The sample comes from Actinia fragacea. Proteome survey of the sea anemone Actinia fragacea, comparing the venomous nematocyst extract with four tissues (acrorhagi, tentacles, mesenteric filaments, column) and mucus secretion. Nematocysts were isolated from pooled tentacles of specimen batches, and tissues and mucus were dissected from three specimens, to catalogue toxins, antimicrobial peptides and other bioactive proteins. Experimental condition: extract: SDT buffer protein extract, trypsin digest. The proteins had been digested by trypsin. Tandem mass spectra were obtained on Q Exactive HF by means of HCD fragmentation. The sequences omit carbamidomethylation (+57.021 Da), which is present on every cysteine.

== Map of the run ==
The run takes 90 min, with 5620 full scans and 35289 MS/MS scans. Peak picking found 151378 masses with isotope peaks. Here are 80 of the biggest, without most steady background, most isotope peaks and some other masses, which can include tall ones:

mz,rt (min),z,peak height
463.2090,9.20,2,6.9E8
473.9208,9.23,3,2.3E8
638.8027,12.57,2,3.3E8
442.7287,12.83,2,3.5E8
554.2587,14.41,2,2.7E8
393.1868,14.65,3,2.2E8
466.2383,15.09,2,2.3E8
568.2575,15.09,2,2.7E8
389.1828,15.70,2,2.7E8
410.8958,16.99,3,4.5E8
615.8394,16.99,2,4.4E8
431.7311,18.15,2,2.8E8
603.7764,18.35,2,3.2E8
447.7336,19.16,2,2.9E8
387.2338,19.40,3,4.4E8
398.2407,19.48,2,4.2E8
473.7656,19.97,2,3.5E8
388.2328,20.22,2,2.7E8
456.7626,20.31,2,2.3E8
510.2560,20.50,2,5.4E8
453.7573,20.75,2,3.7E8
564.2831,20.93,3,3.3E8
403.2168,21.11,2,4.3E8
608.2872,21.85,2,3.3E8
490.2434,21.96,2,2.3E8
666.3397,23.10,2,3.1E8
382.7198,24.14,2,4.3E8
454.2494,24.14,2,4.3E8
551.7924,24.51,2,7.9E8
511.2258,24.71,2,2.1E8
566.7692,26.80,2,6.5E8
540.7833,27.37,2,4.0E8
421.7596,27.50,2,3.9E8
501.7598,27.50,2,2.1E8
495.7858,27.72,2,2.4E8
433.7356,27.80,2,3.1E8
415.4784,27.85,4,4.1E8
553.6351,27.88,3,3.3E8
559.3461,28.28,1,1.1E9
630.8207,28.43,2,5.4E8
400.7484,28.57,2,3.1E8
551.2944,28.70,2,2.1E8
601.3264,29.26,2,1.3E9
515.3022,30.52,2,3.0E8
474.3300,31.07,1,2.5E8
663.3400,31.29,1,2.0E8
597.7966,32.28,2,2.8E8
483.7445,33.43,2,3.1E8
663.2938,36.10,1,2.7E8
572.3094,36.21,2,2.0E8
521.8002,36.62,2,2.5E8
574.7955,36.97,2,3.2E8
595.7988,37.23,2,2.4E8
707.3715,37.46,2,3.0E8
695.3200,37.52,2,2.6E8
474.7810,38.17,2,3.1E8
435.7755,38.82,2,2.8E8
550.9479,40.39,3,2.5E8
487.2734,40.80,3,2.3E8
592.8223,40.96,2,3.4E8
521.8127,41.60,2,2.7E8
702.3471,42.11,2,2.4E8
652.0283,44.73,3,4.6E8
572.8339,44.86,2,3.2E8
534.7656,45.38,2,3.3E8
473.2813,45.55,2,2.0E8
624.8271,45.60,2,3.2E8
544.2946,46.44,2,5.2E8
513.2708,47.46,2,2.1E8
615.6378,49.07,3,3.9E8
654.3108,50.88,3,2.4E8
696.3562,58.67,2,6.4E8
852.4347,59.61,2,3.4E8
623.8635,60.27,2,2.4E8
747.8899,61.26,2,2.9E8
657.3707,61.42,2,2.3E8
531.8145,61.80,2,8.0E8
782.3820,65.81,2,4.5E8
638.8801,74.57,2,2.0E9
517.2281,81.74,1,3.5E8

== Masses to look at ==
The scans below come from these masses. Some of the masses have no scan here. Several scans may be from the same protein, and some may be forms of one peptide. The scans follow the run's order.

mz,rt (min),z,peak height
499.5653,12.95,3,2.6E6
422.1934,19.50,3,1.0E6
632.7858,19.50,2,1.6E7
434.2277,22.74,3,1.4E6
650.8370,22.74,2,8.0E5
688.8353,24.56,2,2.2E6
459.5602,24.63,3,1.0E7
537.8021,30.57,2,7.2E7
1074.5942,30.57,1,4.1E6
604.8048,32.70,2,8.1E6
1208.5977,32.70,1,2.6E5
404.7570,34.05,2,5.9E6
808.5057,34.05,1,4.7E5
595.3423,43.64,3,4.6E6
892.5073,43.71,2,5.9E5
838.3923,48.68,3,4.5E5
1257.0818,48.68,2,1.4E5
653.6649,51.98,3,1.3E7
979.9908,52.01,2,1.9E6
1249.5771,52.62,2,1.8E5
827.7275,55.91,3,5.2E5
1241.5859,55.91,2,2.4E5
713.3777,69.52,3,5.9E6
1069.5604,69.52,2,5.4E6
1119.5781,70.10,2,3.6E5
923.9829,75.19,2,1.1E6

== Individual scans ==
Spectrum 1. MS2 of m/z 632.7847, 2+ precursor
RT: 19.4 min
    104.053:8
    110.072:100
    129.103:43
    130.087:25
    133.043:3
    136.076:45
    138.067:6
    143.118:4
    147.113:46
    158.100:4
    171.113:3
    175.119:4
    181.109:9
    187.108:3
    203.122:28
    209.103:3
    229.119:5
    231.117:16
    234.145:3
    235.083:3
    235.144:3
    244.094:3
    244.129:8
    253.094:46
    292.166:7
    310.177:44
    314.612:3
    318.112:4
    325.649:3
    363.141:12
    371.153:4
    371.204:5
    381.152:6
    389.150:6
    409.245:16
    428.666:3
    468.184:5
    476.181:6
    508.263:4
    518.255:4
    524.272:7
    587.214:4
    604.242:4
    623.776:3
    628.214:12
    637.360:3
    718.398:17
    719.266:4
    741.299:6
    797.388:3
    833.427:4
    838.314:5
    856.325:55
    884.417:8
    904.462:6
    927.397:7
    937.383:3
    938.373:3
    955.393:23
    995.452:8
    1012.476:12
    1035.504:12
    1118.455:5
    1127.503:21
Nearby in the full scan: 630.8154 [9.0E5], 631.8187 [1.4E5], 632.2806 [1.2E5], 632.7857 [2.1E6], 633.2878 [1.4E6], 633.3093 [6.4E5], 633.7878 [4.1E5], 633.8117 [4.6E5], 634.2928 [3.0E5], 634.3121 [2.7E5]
Assignment: HDQSCLDVYK (99%)
Fragment annotation: immonium H 110.072, y_1-H2O 129.103, y_1-NH3 130.087, immonium C(cam) 133.043, immonium Y 136.076, y_1 147.113, internal LD 229.119, b_2-H2O 235.083, internal DQ 244.094, b_2 253.094, y_2-H2O 292.166, y_2 310.177, b_5++ 314.612, b_3-H2O 363.141, b_6++ 371.153, b_3 381.152, internal CLD 389.150, y_3 409.245, b_7++ 428.666, b_4 468.184, internal SCLD 476.181, y_4 524.272, precursor-H2O++ 623.776, b_5 628.214, y_5 637.360, b_6 741.299, y_6 797.388, b_7-H2O 838.314, b_7 856.325, y_7 884.417, a_8 927.397, b_8-H2O 937.383, b_8-NH3 938.373, b_8 955.393, y_8-NH3 995.452, y_8 1012.476, b_9 1118.455, y_9 1127.503

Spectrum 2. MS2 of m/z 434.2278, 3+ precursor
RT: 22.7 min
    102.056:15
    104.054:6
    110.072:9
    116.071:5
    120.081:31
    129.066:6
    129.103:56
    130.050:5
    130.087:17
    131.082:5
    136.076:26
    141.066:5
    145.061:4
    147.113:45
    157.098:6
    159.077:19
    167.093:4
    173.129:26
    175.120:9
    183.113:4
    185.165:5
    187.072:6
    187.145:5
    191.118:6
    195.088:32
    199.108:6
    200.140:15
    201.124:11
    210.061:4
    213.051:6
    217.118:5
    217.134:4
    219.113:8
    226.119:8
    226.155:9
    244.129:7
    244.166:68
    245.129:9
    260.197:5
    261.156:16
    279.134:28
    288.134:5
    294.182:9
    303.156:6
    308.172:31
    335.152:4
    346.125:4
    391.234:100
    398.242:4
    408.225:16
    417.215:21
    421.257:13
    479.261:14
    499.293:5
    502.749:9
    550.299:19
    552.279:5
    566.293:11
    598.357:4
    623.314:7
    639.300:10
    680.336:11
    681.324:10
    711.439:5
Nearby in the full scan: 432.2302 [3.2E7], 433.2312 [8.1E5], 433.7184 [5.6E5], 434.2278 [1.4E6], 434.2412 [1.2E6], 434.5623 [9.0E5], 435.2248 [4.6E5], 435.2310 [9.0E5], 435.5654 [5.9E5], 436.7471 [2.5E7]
Assignment: GHILEAGGSAFNK (99%)
Fragment annotation: immonium E 102.056, immonium H 110.072, immonium F 120.081, y_1-H2O 129.103, y_1-NH3 130.087, y_2++ 131.082, y_1 147.113, a_2 167.093, b_2 195.088, y_2-NH3 244.129, y_2 261.156, y_6-H2O++ 303.156, b_3 308.172, y_3 408.225, b_4 421.257, y_4 479.261, b_5 550.299, y_5 566.293, y_6 623.314, y_7 680.336

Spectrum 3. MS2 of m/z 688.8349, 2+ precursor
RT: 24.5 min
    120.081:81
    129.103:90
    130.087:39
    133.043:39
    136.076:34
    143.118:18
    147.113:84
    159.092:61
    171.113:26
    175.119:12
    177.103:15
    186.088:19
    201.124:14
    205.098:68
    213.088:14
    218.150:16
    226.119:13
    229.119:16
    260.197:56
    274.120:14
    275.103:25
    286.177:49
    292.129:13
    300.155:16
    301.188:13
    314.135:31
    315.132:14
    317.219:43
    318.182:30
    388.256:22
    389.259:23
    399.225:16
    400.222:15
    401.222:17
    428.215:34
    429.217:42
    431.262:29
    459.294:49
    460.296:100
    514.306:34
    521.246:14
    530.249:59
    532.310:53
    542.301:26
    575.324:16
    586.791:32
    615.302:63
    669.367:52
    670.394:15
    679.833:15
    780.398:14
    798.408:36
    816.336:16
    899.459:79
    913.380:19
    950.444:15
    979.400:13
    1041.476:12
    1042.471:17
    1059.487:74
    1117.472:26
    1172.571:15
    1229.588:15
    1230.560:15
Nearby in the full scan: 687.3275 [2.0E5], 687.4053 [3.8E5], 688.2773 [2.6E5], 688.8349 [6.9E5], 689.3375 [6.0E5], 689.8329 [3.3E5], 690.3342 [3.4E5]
Assignment: FGLCTEHTGNLK (99%)
Fragment annotation: immonium F 120.081, y_1-H2O 129.103, y_1-NH3 130.087, immonium C(cam) 133.043, internal GL-CO 143.118, y_1 147.113, internal GL 171.113, a_2 177.103, b_2 205.098, y_2 260.197, internal LC 274.120, b_3 318.182, y_4 431.262, y_9-H2O++ 521.246, y_9++ 530.249, y_5 532.310, y_10++ 586.791, y_11++ 615.302, y_6 669.367, precursor-H2O++ 679.833, y_7-H2O 780.398, y_7 798.408, y_8 899.459, y_9-H2O 1041.476, y_9-NH3 1042.471, y_9 1059.487, b_10 1117.472, y_10 1172.571, y_11 1229.588, b_11 1230.560

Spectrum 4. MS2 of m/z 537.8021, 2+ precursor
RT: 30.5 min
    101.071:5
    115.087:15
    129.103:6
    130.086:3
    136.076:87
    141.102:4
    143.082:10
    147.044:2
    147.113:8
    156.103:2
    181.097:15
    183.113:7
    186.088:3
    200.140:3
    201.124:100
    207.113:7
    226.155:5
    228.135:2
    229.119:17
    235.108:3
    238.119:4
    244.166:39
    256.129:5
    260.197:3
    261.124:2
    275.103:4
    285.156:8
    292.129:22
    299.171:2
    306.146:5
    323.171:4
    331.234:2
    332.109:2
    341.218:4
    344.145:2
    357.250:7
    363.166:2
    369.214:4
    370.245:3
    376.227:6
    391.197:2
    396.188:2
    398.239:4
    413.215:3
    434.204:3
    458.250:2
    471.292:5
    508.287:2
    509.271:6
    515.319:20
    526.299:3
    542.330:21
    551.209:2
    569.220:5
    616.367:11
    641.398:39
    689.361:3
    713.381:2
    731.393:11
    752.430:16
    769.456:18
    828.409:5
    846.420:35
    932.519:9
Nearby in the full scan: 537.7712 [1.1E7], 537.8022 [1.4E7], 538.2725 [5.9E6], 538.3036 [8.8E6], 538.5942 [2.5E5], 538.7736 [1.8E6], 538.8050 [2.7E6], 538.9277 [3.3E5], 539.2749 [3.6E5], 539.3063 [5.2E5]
Assignment: AAYQVANLPK (99%)
Fragment annotation: immonium Q 101.071, a_2 115.087, y_1-H2O 129.103, y_1-NH3 130.086, immonium Y 136.076, b_2 143.082, y_1 147.113, internal AN 186.088, internal QV-CO 200.140, internal AY-CO 207.113, y_2-H2O 226.155, internal QV 228.135, internal AY 235.108, y_2 244.166, internal VAN 285.156, internal YQ 292.129, internal QVA 299.171, b_3 306.146, y_3 357.250, internal AYQ 363.166, internal YQV 391.197, internal VANL 398.239, internal QVAN 413.215, b_4 434.204, y_8-NH3++ 458.250, y_4 471.292, y_5 542.330, y_6 641.398, y_7-NH3 752.430, y_7 769.456, y_8 932.519
Likely co-fragmented peptide: DLDDTPSAIK, 2+, precursor 537.77. Ions: b_2 229.119, y_2 260.197, y_3 331.234, b_3 344.145, y_5 515.319, y_6 616.367, y_7 731.393, y_8 846.420

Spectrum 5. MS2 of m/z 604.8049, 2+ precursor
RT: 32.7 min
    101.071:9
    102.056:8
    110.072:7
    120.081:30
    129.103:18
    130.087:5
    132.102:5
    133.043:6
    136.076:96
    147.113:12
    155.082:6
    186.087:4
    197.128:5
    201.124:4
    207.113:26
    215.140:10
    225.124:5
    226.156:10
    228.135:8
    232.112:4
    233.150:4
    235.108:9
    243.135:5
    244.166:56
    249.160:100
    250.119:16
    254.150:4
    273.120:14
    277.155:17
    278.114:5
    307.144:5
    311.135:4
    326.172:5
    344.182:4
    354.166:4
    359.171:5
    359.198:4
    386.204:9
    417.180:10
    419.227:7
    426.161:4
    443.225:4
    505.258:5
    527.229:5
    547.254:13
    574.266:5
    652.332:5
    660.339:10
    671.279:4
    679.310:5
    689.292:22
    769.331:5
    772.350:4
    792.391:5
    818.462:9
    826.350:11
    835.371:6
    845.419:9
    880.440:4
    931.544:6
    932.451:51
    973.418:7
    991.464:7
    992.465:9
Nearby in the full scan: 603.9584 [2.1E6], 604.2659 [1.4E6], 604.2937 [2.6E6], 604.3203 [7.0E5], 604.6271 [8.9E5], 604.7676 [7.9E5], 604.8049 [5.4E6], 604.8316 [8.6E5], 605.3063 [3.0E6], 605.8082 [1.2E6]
Assignment: YISGQLGMDPK (99%)
Fragment annotation: immonium Q 101.071, y_1-H2O 129.103, y_1-NH3 130.087, immonium Y 136.076, y_1 147.113, internal GQ 186.087, internal IS 201.124, y_2-H2O 226.156, y_2 244.166, a_2 249.160, internal SGQ 273.120, b_2 277.155, internal ISGQ 386.204, internal LGMD 417.180, y_5 547.254, y_6 660.339, y_8 845.419, y_9 932.451

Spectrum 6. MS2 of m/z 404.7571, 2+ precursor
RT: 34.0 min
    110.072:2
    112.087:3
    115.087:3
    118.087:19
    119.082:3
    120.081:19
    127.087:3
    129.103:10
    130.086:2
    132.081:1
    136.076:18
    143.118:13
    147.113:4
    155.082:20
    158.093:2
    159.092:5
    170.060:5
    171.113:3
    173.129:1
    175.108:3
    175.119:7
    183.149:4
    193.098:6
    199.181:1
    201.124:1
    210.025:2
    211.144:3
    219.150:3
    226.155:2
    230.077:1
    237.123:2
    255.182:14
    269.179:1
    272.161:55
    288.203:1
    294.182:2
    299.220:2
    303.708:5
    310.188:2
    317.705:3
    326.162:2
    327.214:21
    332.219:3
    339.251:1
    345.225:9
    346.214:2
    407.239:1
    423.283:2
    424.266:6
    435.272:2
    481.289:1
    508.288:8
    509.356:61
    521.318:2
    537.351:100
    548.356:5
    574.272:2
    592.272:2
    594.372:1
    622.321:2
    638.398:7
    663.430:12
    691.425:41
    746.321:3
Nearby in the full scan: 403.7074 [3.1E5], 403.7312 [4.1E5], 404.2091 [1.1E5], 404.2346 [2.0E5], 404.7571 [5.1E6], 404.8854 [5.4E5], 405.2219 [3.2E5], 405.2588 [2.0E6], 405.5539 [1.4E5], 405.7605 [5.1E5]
Assignment: GIRPLPGV (98%)
Fragment annotation: immonium R-NH3 112.087, y_1 118.087, internal PG-CO 127.087, a_2 143.118, internal PG 155.082, b_2 171.113, y_2 175.108, internal PL-CO 183.149, internal PL 211.144, b_5++ 269.179, y_3 272.161, a_3 299.220, b_3-NH3 310.188, b_6++ 317.705, b_3 327.214, b_7++ 346.214, b_4-NH3 407.239, b_4 424.266, a_5 509.356, b_5 537.351, y_6 638.398, a_7 663.430, b_7 691.425

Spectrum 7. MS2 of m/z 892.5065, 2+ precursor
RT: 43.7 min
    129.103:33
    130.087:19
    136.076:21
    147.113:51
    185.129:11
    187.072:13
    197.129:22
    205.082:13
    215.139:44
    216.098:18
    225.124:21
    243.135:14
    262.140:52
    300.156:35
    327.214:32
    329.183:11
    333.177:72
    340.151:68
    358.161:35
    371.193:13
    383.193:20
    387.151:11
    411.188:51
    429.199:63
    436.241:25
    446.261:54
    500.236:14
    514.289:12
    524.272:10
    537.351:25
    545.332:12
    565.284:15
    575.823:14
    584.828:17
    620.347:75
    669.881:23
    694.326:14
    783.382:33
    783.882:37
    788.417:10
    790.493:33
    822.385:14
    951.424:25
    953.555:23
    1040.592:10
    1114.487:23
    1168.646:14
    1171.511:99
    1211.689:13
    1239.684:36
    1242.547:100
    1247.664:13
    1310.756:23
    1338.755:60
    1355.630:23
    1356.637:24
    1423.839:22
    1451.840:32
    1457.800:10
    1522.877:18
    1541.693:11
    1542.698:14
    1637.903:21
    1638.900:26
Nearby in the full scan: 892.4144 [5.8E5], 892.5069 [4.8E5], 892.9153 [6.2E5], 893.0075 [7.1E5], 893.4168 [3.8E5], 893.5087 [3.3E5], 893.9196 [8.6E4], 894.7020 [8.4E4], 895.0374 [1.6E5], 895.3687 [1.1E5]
Compared with scan 6, the neutral mass is about 975.50 Da heavier. Shared peaks include scan 6's b_3 and b_5. Shifted by that mass: scan 6's y_3 to 1247.664 (y_12 here).
Assignment: GIRPLPGVYSQAVIADK (99%)
Fragment annotation: y_1-H2O 129.103, y_1-NH3 130.087, immonium Y 136.076, y_1 147.113, internal IA 185.129, internal AD 187.072, internal SQ 216.098, y_2 262.140, internal IAD 300.156, b_3 327.214, y_3 333.177, y_4 446.261, b_5 537.351, y_5 545.332, b_11-H2O++ 575.823, b_11++ 584.828, b_12++ 620.347, b_13++ 669.881, b_8 790.493, b_9 953.555, b_10 1040.592, b_11 1168.646, a_12 1211.689, b_12 1239.684, y_12 1247.664, a_13 1310.756, b_13 1338.755, a_14 1423.839, b_14 1451.840, y_14 1457.800, b_15 1522.877, b_16 1637.903, b_16 13C 1638.900
Likely co-fragmented peptide: EIDALAGYEQEESTTK, 2+, precursor 892.42. Ions: b_2 243.135, b_3 358.161, b_4 429.199, y_4 436.241, y_5 565.284, y_6 694.326, y_7 822.385, y_8 951.424, y_9 1114.487, y_10 1171.511, y_11 1242.547, y_12 1355.630, y_14 1541.693

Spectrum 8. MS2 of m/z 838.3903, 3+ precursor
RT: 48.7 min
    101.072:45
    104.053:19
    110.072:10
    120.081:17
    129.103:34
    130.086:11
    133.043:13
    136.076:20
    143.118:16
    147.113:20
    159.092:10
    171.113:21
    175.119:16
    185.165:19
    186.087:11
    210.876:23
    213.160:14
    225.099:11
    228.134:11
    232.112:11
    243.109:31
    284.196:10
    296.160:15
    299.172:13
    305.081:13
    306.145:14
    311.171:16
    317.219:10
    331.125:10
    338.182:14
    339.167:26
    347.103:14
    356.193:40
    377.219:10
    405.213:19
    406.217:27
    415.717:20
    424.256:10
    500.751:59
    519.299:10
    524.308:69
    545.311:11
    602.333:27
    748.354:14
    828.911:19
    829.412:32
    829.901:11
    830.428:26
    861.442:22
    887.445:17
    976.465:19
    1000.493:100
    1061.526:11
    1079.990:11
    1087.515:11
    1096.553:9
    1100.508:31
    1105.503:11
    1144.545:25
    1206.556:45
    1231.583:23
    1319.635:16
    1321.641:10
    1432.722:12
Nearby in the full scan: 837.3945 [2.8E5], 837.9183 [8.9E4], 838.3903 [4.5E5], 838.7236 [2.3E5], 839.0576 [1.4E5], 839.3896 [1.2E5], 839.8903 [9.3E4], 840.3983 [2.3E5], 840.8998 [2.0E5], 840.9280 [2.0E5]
Assignment: GLQGPPGTAGQNGM(ox)SGSP(ox)GPMGPMGLK (95%)
Fragment annotation: immonium Q 101.072, immonium M 104.053, y_1-H2O 129.103, y_1-NH3 130.086, a_2 143.118, y_1 147.113, b_2 171.113, b_3 299.172, y_3 317.219, b_4-H2O 338.182, b_4-NH3 339.167, b_4 356.193, y_8++ 415.717, y_10++ 500.751, y_5 545.311, y_6 602.333, y_8 830.428, y_9 887.445, y_10 1000.493, y_11 1087.515, y_12 1144.545, y_13 1231.583

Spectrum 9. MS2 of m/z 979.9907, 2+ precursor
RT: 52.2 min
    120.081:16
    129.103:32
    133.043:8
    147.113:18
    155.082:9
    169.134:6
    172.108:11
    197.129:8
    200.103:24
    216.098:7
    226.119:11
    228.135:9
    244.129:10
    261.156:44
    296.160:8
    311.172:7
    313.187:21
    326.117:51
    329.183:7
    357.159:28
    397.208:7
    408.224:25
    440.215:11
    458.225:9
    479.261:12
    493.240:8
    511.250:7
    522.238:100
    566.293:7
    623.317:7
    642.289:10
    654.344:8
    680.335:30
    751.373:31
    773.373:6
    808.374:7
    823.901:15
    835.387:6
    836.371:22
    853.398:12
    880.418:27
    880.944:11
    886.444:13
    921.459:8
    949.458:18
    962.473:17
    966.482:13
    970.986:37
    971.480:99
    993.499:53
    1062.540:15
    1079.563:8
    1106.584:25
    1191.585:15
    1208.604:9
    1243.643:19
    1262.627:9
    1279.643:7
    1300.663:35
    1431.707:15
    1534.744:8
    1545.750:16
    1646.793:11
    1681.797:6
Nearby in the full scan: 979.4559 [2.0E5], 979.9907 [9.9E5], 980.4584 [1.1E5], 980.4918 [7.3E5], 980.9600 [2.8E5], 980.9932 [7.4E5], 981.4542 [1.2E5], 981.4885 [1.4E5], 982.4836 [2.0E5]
Against scan 2, this peptide measures about 658.31 Da heavier. Shared peaks include scan 2's y_1, y_2, y_3, y_4, y_5, y_6 and y_7. Moved by the same mass: that scan's b_2 to 853.398 (b_8 here), b_3 to 966.482 (b_9 here), b_4 to 1079.563 (b_10 here), b_5 to 1208.604 (b_11 here).
Assignment: QALTNMGHILEAGGSAFNK (99%)
Fragment annotation: immonium F 120.081, y_1-H2O 129.103, y_1 147.113, a_2 172.108, b_2 200.103, internal TN 216.098, y_2-NH3 244.129, y_2 261.156, b_3-NH3 296.160, internal LTN-H2O 311.172, b_3 313.187, internal LTN 329.183, b_4-NH3 397.208, y_3 408.224, y_4 479.261, b_5-NH3 511.250, y_5 566.293, y_6 623.317, b_6-NH3 642.289, y_7 680.335, y_8 751.373, y_15++ 773.373, y_16++ 823.901, b_8-H2O 835.387, b_8-NH3 836.371, b_8 853.398, y_9 880.418, b_9-NH3 949.458, b_9 966.482, precursor-H2O++ 970.986, precursor-NH3++ 971.480, y_10 993.499, b_10-NH3 1062.540, b_10 1079.563, y_11 1106.584, b_11-NH3 1191.585, b_11 1208.604, y_12 1243.643, b_12-NH3 1262.627, b_12 1279.643, y_13 1300.663, y_14 1431.707, b_16-NH3 1534.744, y_15 1545.750, y_16 1646.793, b_17-NH3 1681.797

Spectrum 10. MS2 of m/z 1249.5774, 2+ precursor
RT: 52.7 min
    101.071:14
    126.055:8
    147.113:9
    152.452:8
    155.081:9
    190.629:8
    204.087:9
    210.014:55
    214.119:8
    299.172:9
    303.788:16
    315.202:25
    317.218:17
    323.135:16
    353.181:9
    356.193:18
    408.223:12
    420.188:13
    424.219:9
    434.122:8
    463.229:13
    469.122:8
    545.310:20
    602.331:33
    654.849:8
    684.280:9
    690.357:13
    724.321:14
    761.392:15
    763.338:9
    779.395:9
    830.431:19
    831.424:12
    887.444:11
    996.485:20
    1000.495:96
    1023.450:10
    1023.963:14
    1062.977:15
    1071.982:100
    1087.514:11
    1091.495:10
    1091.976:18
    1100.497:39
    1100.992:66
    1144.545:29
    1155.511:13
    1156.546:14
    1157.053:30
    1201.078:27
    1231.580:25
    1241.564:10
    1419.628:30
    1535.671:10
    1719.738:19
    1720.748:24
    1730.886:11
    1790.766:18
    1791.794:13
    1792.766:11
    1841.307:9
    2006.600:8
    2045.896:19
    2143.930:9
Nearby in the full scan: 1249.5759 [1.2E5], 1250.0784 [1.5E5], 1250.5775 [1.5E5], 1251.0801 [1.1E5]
Against scan 8, the neutral mass is about 15.01 Da lighter. Shared peaks include that scan's y_5, y_6, y_8, y_9, y_10, y_11, y_12 and y_13.
Assignment: GLQGPPGTAGQ(deam)NGMSGSP(ox)GPMGPMGLK (95%)
Fragment annotation: immonium Q 101.071, y_1 147.113, internal GP 155.081, b_3 299.172, y_3 317.218, internal PPGT 353.181, b_4 356.193, internal PPGTA 424.219, y_5 545.310, y_6 602.331, b_8-H2O 690.357, b_9-H2O 761.392, b_9 779.395, y_8 830.431, y_9 887.444, y_10 1000.495, y_22++ 1023.450, y_23-H2O++ 1062.977, y_23++ 1071.982, y_11 1087.514, y_24-H2O++ 1091.495, y_24-NH3++ 1091.976, y_24++ 1100.497, y_24++ 13C 1100.992, y_12 1144.545, y_25-H2O++ 1155.511, y_13 1231.580, y_15 1419.628, y_18 1719.738, y_18 13C 1720.748, y_19 1790.766, y_22 2045.896

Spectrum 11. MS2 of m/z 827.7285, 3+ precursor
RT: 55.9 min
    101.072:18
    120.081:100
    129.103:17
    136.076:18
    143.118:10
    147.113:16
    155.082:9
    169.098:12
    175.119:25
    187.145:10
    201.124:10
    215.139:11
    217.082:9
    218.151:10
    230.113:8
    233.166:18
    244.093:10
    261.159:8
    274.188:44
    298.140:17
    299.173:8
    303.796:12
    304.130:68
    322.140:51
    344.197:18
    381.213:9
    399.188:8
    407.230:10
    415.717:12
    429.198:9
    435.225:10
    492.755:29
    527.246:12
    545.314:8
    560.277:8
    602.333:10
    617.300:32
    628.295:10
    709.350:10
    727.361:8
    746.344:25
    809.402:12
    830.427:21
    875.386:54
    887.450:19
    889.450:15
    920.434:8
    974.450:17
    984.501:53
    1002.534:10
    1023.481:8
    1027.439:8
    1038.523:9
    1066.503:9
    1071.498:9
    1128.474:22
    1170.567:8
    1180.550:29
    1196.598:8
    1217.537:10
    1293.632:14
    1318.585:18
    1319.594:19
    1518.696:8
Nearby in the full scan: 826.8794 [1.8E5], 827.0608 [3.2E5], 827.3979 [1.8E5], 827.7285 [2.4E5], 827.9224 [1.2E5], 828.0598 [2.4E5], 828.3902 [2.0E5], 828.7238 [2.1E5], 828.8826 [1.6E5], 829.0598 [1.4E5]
Against scan 8, the neutral mass is about 31.99 Da lighter. Recurring here: scan 8's b_3, y_1, y_5, y_6, y_8, y_8++ and y_9.
Assignment: GLQGPPGTAGQNGMSGSPGPMGPMGLK (90%)
Fragment annotation: immonium Q 101.072, y_1-H2O 129.103, a_2 143.118, y_1 147.113, b_3 299.173, y_8++ 415.717, y_10++ 492.755, y_5 545.314, y_6 602.333, y_8 830.427, y_9 887.450, y_10 984.501

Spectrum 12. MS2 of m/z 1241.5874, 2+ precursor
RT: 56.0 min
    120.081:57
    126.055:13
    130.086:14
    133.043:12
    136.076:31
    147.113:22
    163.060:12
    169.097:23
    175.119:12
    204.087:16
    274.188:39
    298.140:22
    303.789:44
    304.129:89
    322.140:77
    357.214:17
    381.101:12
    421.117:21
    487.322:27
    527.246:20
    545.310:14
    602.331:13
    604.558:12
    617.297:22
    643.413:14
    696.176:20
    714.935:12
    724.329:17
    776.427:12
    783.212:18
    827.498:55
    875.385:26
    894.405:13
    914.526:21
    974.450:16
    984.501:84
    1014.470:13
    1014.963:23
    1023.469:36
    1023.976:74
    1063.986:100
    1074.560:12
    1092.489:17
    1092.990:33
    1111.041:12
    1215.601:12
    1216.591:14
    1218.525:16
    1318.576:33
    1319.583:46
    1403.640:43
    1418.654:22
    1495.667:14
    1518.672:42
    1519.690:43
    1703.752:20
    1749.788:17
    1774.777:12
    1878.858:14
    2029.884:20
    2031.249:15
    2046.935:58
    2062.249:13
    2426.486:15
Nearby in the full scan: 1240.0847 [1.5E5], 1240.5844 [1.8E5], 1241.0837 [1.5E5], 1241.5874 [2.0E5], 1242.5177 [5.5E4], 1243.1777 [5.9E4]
Relative to scan 11, the neutral mass is about 1.00 Da heavier. Recurring here: that scan's y_1, y_5, y_6 and y_10.
Assignment: GLQGPPGTAGQN(deam)GMSGSPGPMGPMGLK (98%)
Fragment annotation: y_1-NH3 130.086, y_1 147.113, y_5 545.310, y_6 602.331, y_10 984.501, y_23++ 1063.986, y_24++ 1092.489, y_24++ 13C 1092.990, y_13 1215.601, y_15 1403.640, y_16 1518.672, y_18 1703.752, b_20 1749.788, y_19 1774.777, y_22 2029.884

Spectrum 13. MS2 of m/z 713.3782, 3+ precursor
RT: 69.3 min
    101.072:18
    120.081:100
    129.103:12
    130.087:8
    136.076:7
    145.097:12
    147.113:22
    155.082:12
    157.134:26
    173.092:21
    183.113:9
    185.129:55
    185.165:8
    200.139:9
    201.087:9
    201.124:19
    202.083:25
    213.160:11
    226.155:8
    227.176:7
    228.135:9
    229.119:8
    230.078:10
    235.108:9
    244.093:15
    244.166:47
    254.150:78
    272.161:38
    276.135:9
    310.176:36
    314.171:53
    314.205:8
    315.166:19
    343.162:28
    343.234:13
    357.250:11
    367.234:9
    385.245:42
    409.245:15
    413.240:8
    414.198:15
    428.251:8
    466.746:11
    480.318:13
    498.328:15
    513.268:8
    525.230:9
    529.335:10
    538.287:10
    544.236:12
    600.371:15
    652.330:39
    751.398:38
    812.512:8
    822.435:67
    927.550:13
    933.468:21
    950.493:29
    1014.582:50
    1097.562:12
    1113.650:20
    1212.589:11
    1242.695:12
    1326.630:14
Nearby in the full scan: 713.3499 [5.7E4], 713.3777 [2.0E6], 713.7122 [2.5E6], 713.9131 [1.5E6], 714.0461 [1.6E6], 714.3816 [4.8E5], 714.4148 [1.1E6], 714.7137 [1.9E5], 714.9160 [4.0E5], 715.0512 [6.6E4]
Assignment: TTVLLGNINDFQAVNEVYK (95%)
Fragment annotation: immonium Q 101.072, immonium F 120.081, y_1-H2O 129.103, y_1-NH3 130.087, immonium Y 136.076, y_1 147.113, y_2 310.176, internal TVL 314.205, internal IND 343.162, y_3 409.245, internal AVNE 414.198, y_8-H2O++ 466.746, y_4 538.287, y_5 652.330, y_6 751.398, y_7 822.435, y_8-NH3 933.468, y_8 950.493, y_9 1097.562, y_10 1212.589, y_11 1326.630

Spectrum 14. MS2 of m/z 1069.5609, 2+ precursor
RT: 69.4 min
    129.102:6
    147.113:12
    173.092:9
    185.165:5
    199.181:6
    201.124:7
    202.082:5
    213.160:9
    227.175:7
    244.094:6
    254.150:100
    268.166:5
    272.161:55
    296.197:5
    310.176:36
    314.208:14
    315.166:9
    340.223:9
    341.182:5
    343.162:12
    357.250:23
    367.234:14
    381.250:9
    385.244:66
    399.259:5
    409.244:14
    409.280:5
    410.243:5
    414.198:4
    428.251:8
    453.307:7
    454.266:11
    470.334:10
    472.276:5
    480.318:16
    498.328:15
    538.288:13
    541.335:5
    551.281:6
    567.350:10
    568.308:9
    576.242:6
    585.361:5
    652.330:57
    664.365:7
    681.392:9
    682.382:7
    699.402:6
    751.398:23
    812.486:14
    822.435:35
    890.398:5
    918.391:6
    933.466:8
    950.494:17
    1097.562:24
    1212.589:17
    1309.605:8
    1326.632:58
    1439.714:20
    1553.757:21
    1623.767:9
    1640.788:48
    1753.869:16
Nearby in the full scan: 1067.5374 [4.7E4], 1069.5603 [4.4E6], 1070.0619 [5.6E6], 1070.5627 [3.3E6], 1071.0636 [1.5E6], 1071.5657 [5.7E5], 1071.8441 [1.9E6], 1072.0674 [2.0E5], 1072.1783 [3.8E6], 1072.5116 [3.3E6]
Assignment: TTVLGLNINDFQAVNEVYK (55%) or TTVLLGNINDFQAVNEVYK (20%)
The peaks leave doubt about the order of one residue pair.
Fragment annotation, taking the likeliest candidate: y_1-H2O 129.102, y_1 147.113, internal VL-CO 185.165, internal TV 201.124, internal VL 213.160, internal NE 244.094, internal TVL-H2O 296.197, y_2 310.176, internal TVL 314.208, internal IND 343.162, y_3 409.244, internal AVNE 414.198, b_5-H2O 454.266, b_5 472.276, y_4 538.288, b_6-H2O 567.350, b_6 585.361, y_5 652.330, b_7-H2O 681.392, b_7-NH3 682.382, b_7 699.402, y_6 751.398, b_8 812.486, y_7 822.435, y_8-NH3 933.466, y_8 950.494, y_9 1097.562, y_10 1212.589, y_11-NH3 1309.605, y_11 1326.632, y_12 1439.714, y_13 1553.757

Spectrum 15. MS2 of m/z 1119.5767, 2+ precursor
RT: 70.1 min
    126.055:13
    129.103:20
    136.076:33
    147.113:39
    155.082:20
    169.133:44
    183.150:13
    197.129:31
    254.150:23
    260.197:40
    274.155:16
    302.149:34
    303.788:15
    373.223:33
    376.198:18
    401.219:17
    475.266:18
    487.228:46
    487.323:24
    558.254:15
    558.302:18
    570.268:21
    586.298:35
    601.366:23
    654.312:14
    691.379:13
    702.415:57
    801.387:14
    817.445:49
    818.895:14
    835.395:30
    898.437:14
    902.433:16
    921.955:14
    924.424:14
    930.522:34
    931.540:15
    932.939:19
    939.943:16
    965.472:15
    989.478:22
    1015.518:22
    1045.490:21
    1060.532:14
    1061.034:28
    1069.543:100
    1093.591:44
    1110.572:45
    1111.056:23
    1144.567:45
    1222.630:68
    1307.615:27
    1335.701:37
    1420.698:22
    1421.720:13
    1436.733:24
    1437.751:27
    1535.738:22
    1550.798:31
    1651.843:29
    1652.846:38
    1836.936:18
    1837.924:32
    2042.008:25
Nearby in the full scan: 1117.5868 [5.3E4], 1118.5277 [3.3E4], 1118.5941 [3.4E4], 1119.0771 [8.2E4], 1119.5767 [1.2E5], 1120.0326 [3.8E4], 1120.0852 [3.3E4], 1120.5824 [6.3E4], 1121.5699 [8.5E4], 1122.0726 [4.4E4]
Assignment: VPGFGQTNTIEYLDTNNLIK as its M+1 isotope (99%)
Fragment annotation: y_1-H2O 129.103, immonium Y 136.076, y_1 147.113, internal PG 155.082, a_2 169.133, b_2 197.129, b_3 254.150, y_2 260.197, internal PGF 302.149, a_4 373.223, b_4 401.219, internal PGFGQ 487.228, y_4 487.323, a_6 558.302, b_6 586.298, y_5 601.366, y_6 702.415, b_8 801.387, y_7 817.445, b_9 902.433, y_8 930.522, b_10 1015.518, y_19-H2O++ 1060.532, y_19-NH3++ 1061.034, y_19++ 1069.543, y_9 1093.591, precursor-NH3++ 1110.572, b_11 1144.567, y_10 1222.630, b_12 1307.615, y_11 1335.701, b_13 1420.698, b_14 1535.738, y_13 1550.798, y_14 1651.843, y_14 13C 1652.846, y_16 1836.936, y_16 13C 1837.924

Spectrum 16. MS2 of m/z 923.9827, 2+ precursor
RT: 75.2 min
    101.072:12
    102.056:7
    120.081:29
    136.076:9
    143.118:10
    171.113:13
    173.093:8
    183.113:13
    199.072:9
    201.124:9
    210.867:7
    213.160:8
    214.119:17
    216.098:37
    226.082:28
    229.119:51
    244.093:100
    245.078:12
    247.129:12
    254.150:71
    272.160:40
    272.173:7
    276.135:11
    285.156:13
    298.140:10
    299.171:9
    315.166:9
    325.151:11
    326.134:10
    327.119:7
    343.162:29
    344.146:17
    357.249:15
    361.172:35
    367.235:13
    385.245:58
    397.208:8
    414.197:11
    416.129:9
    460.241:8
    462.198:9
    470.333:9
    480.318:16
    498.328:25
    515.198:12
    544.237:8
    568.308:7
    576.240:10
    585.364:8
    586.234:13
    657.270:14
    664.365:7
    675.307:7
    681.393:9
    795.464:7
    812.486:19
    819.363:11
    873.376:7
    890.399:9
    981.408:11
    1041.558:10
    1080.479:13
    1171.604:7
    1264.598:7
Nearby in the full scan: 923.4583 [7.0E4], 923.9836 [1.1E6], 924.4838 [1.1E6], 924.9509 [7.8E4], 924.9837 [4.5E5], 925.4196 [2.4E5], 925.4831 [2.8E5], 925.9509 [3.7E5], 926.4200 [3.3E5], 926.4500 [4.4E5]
Compared with scan 13, the neutral mass is about 291.16 Da lighter. Moved by the same mass: that scan's y_4 to 247.129 (y_2 here), y_5 to 361.172 (y_3 here), y_6 to 460.241 (y_4 here).
Assignment: TTVLLGNINDFQAVNEV (90%)
Fragment annotation: immonium Q 101.072, immonium E 102.056, immonium F 120.081, y_2-H2O 229.119, y_2 247.129, internal LGN 285.156, internal QAV 299.171, y_3-H2O 343.162, y_3-NH3 344.146, y_3 361.172, internal AVNE 414.197, y_4 460.241, internal DFQA 462.198, b_6 585.364, b_7-H2O 681.393, b_8-NH3 795.464, b_8 812.486, b_10 1041.558, b_11-NH3 1171.604

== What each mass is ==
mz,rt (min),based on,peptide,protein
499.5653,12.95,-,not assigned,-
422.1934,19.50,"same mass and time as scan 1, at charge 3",HDQSCLDVYK,Complement C1q subcomponent subunit B-like isoform X1 (A0A6P8IDG2)
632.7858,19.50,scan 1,HDQSCLDVYK,Complement C1q subcomponent subunit B-like isoform X1 (A0A6P8IDG2)
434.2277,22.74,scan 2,GHILEAGGSAFNK,2-iminobutanoate/2-iminopropanoate deaminase-like isoform X1 (A0A6P8H5L8)
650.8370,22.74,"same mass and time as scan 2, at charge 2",GHILEAGGSAFNK,2-iminobutanoate/2-iminopropanoate deaminase-like isoform X1 (A0A6P8H5L8)
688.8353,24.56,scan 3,FGLCTEHTGNLK,Complement C1q subcomponent subunit B-like isoform X1 (A0A6P8IDG2)
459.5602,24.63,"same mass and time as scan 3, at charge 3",FGLCTEHTGNLK,Complement C1q subcomponent subunit B-like isoform X1 (A0A6P8IDG2)
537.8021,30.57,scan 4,AAYQVANLPK,2-iminobutanoate/2-iminopropanoate deaminase-like isoform X1 (A0A6P8H5L8)
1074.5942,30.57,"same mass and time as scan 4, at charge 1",AAYQVANLPK,2-iminobutanoate/2-iminopropanoate deaminase-like isoform X1 (A0A6P8H5L8)
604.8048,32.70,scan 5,YISGQLGMDPK,2-iminobutanoate/2-iminopropanoate deaminase-like isoform X1 (A0A6P8H5L8)
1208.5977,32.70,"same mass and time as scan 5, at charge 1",YISGQLGMDPK,2-iminobutanoate/2-iminopropanoate deaminase-like isoform X1 (A0A6P8H5L8)
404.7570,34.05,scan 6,GIRPLPGV,2-iminobutanoate/2-iminopropanoate deaminase-like isoform X1 (A0A6P8H5L8)
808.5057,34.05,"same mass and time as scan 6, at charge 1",GIRPLPGV,2-iminobutanoate/2-iminopropanoate deaminase-like isoform X1 (A0A6P8H5L8)
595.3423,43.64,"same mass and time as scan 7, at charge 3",GIRPLPGVYSQAVIADK,2-iminobutanoate/2-iminopropanoate deaminase-like isoform X1 (A0A6P8H5L8)
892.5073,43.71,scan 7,GIRPLPGVYSQAVIADK,2-iminobutanoate/2-iminopropanoate deaminase-like isoform X1 (A0A6P8H5L8)
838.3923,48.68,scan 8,GLQGPPGTAGQNGM(ox)SGSP(ox)GPMGPMGLK,Complement C1q subcomponent subunit B-like isoform X1 (A0A6P8IDG2)
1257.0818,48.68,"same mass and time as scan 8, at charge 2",GLQGPPGTAGQNGM(ox)SGSP(ox)GPMGPMGLK,Complement C1q subcomponent subunit B-like isoform X1 (A0A6P8IDG2)
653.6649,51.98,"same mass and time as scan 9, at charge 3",QALTNMGHILEAGGSAFNK,2-iminobutanoate/2-iminopropanoate deaminase-like isoform X1 (A0A6P8H5L8)
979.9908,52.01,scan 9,QALTNMGHILEAGGSAFNK,2-iminobutanoate/2-iminopropanoate deaminase-like isoform X1 (A0A6P8H5L8)
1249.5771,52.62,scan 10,GLQGPPGTAGQ(deam)NGMSGSP(ox)GPMGPMGLK,Complement C1q subcomponent subunit B-like isoform X1 (A0A6P8IDG2)
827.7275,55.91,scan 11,GLQGPPGTAGQNGMSGSPGPMGPMGLK,Complement C1q subcomponent subunit B-like isoform X1 (A0A6P8IDG2)
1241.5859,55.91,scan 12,GLQGPPGTAGQN(deam)GMSGSPGPMGPMGLK,Complement C1q subcomponent subunit B-like isoform X1 (A0A6P8IDG2)
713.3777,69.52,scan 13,TTVLLGNINDFQAVNEVYK,2-iminobutanoate/2-iminopropanoate deaminase-like isoform X1 (A0A6P8H5L8)
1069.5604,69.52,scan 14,TTVLGLNINDFQAVNEVYK (uncertain),-
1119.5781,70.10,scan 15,VPGFGQTNTIEYLDTNNLIK as its M+1 isotope,Group XV phospholipase A2-like (A0A6P8J4M4)
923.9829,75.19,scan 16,TTVLLGNINDFQAVNEV,2-iminobutanoate/2-iminopropanoate deaminase-like isoform X1 (A0A6P8H5L8)

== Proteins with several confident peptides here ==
- Scans 1, 3, 8, 10, 11 and 12: 3 peptides of Complement C1q subcomponent subunit B-like isoform X1 (LOC116299674, A0A6P8IDG2, Actinia tenebrosa). These scans cover residues 49-75, 178-189 and 224-233 of its 263 residues.
- Scans 2, 4, 5, 6, 7, 9, 13 and 16: 8 peptides of 2-iminobutanoate/2-iminopropanoate deaminase-like isoform X1 (LOC116288938, A0A6P8H5L8, Actinia tenebrosa). These scans cover residues 13-29, 32-42, 57-75, 79-97 and 108-117 of its 135 residues.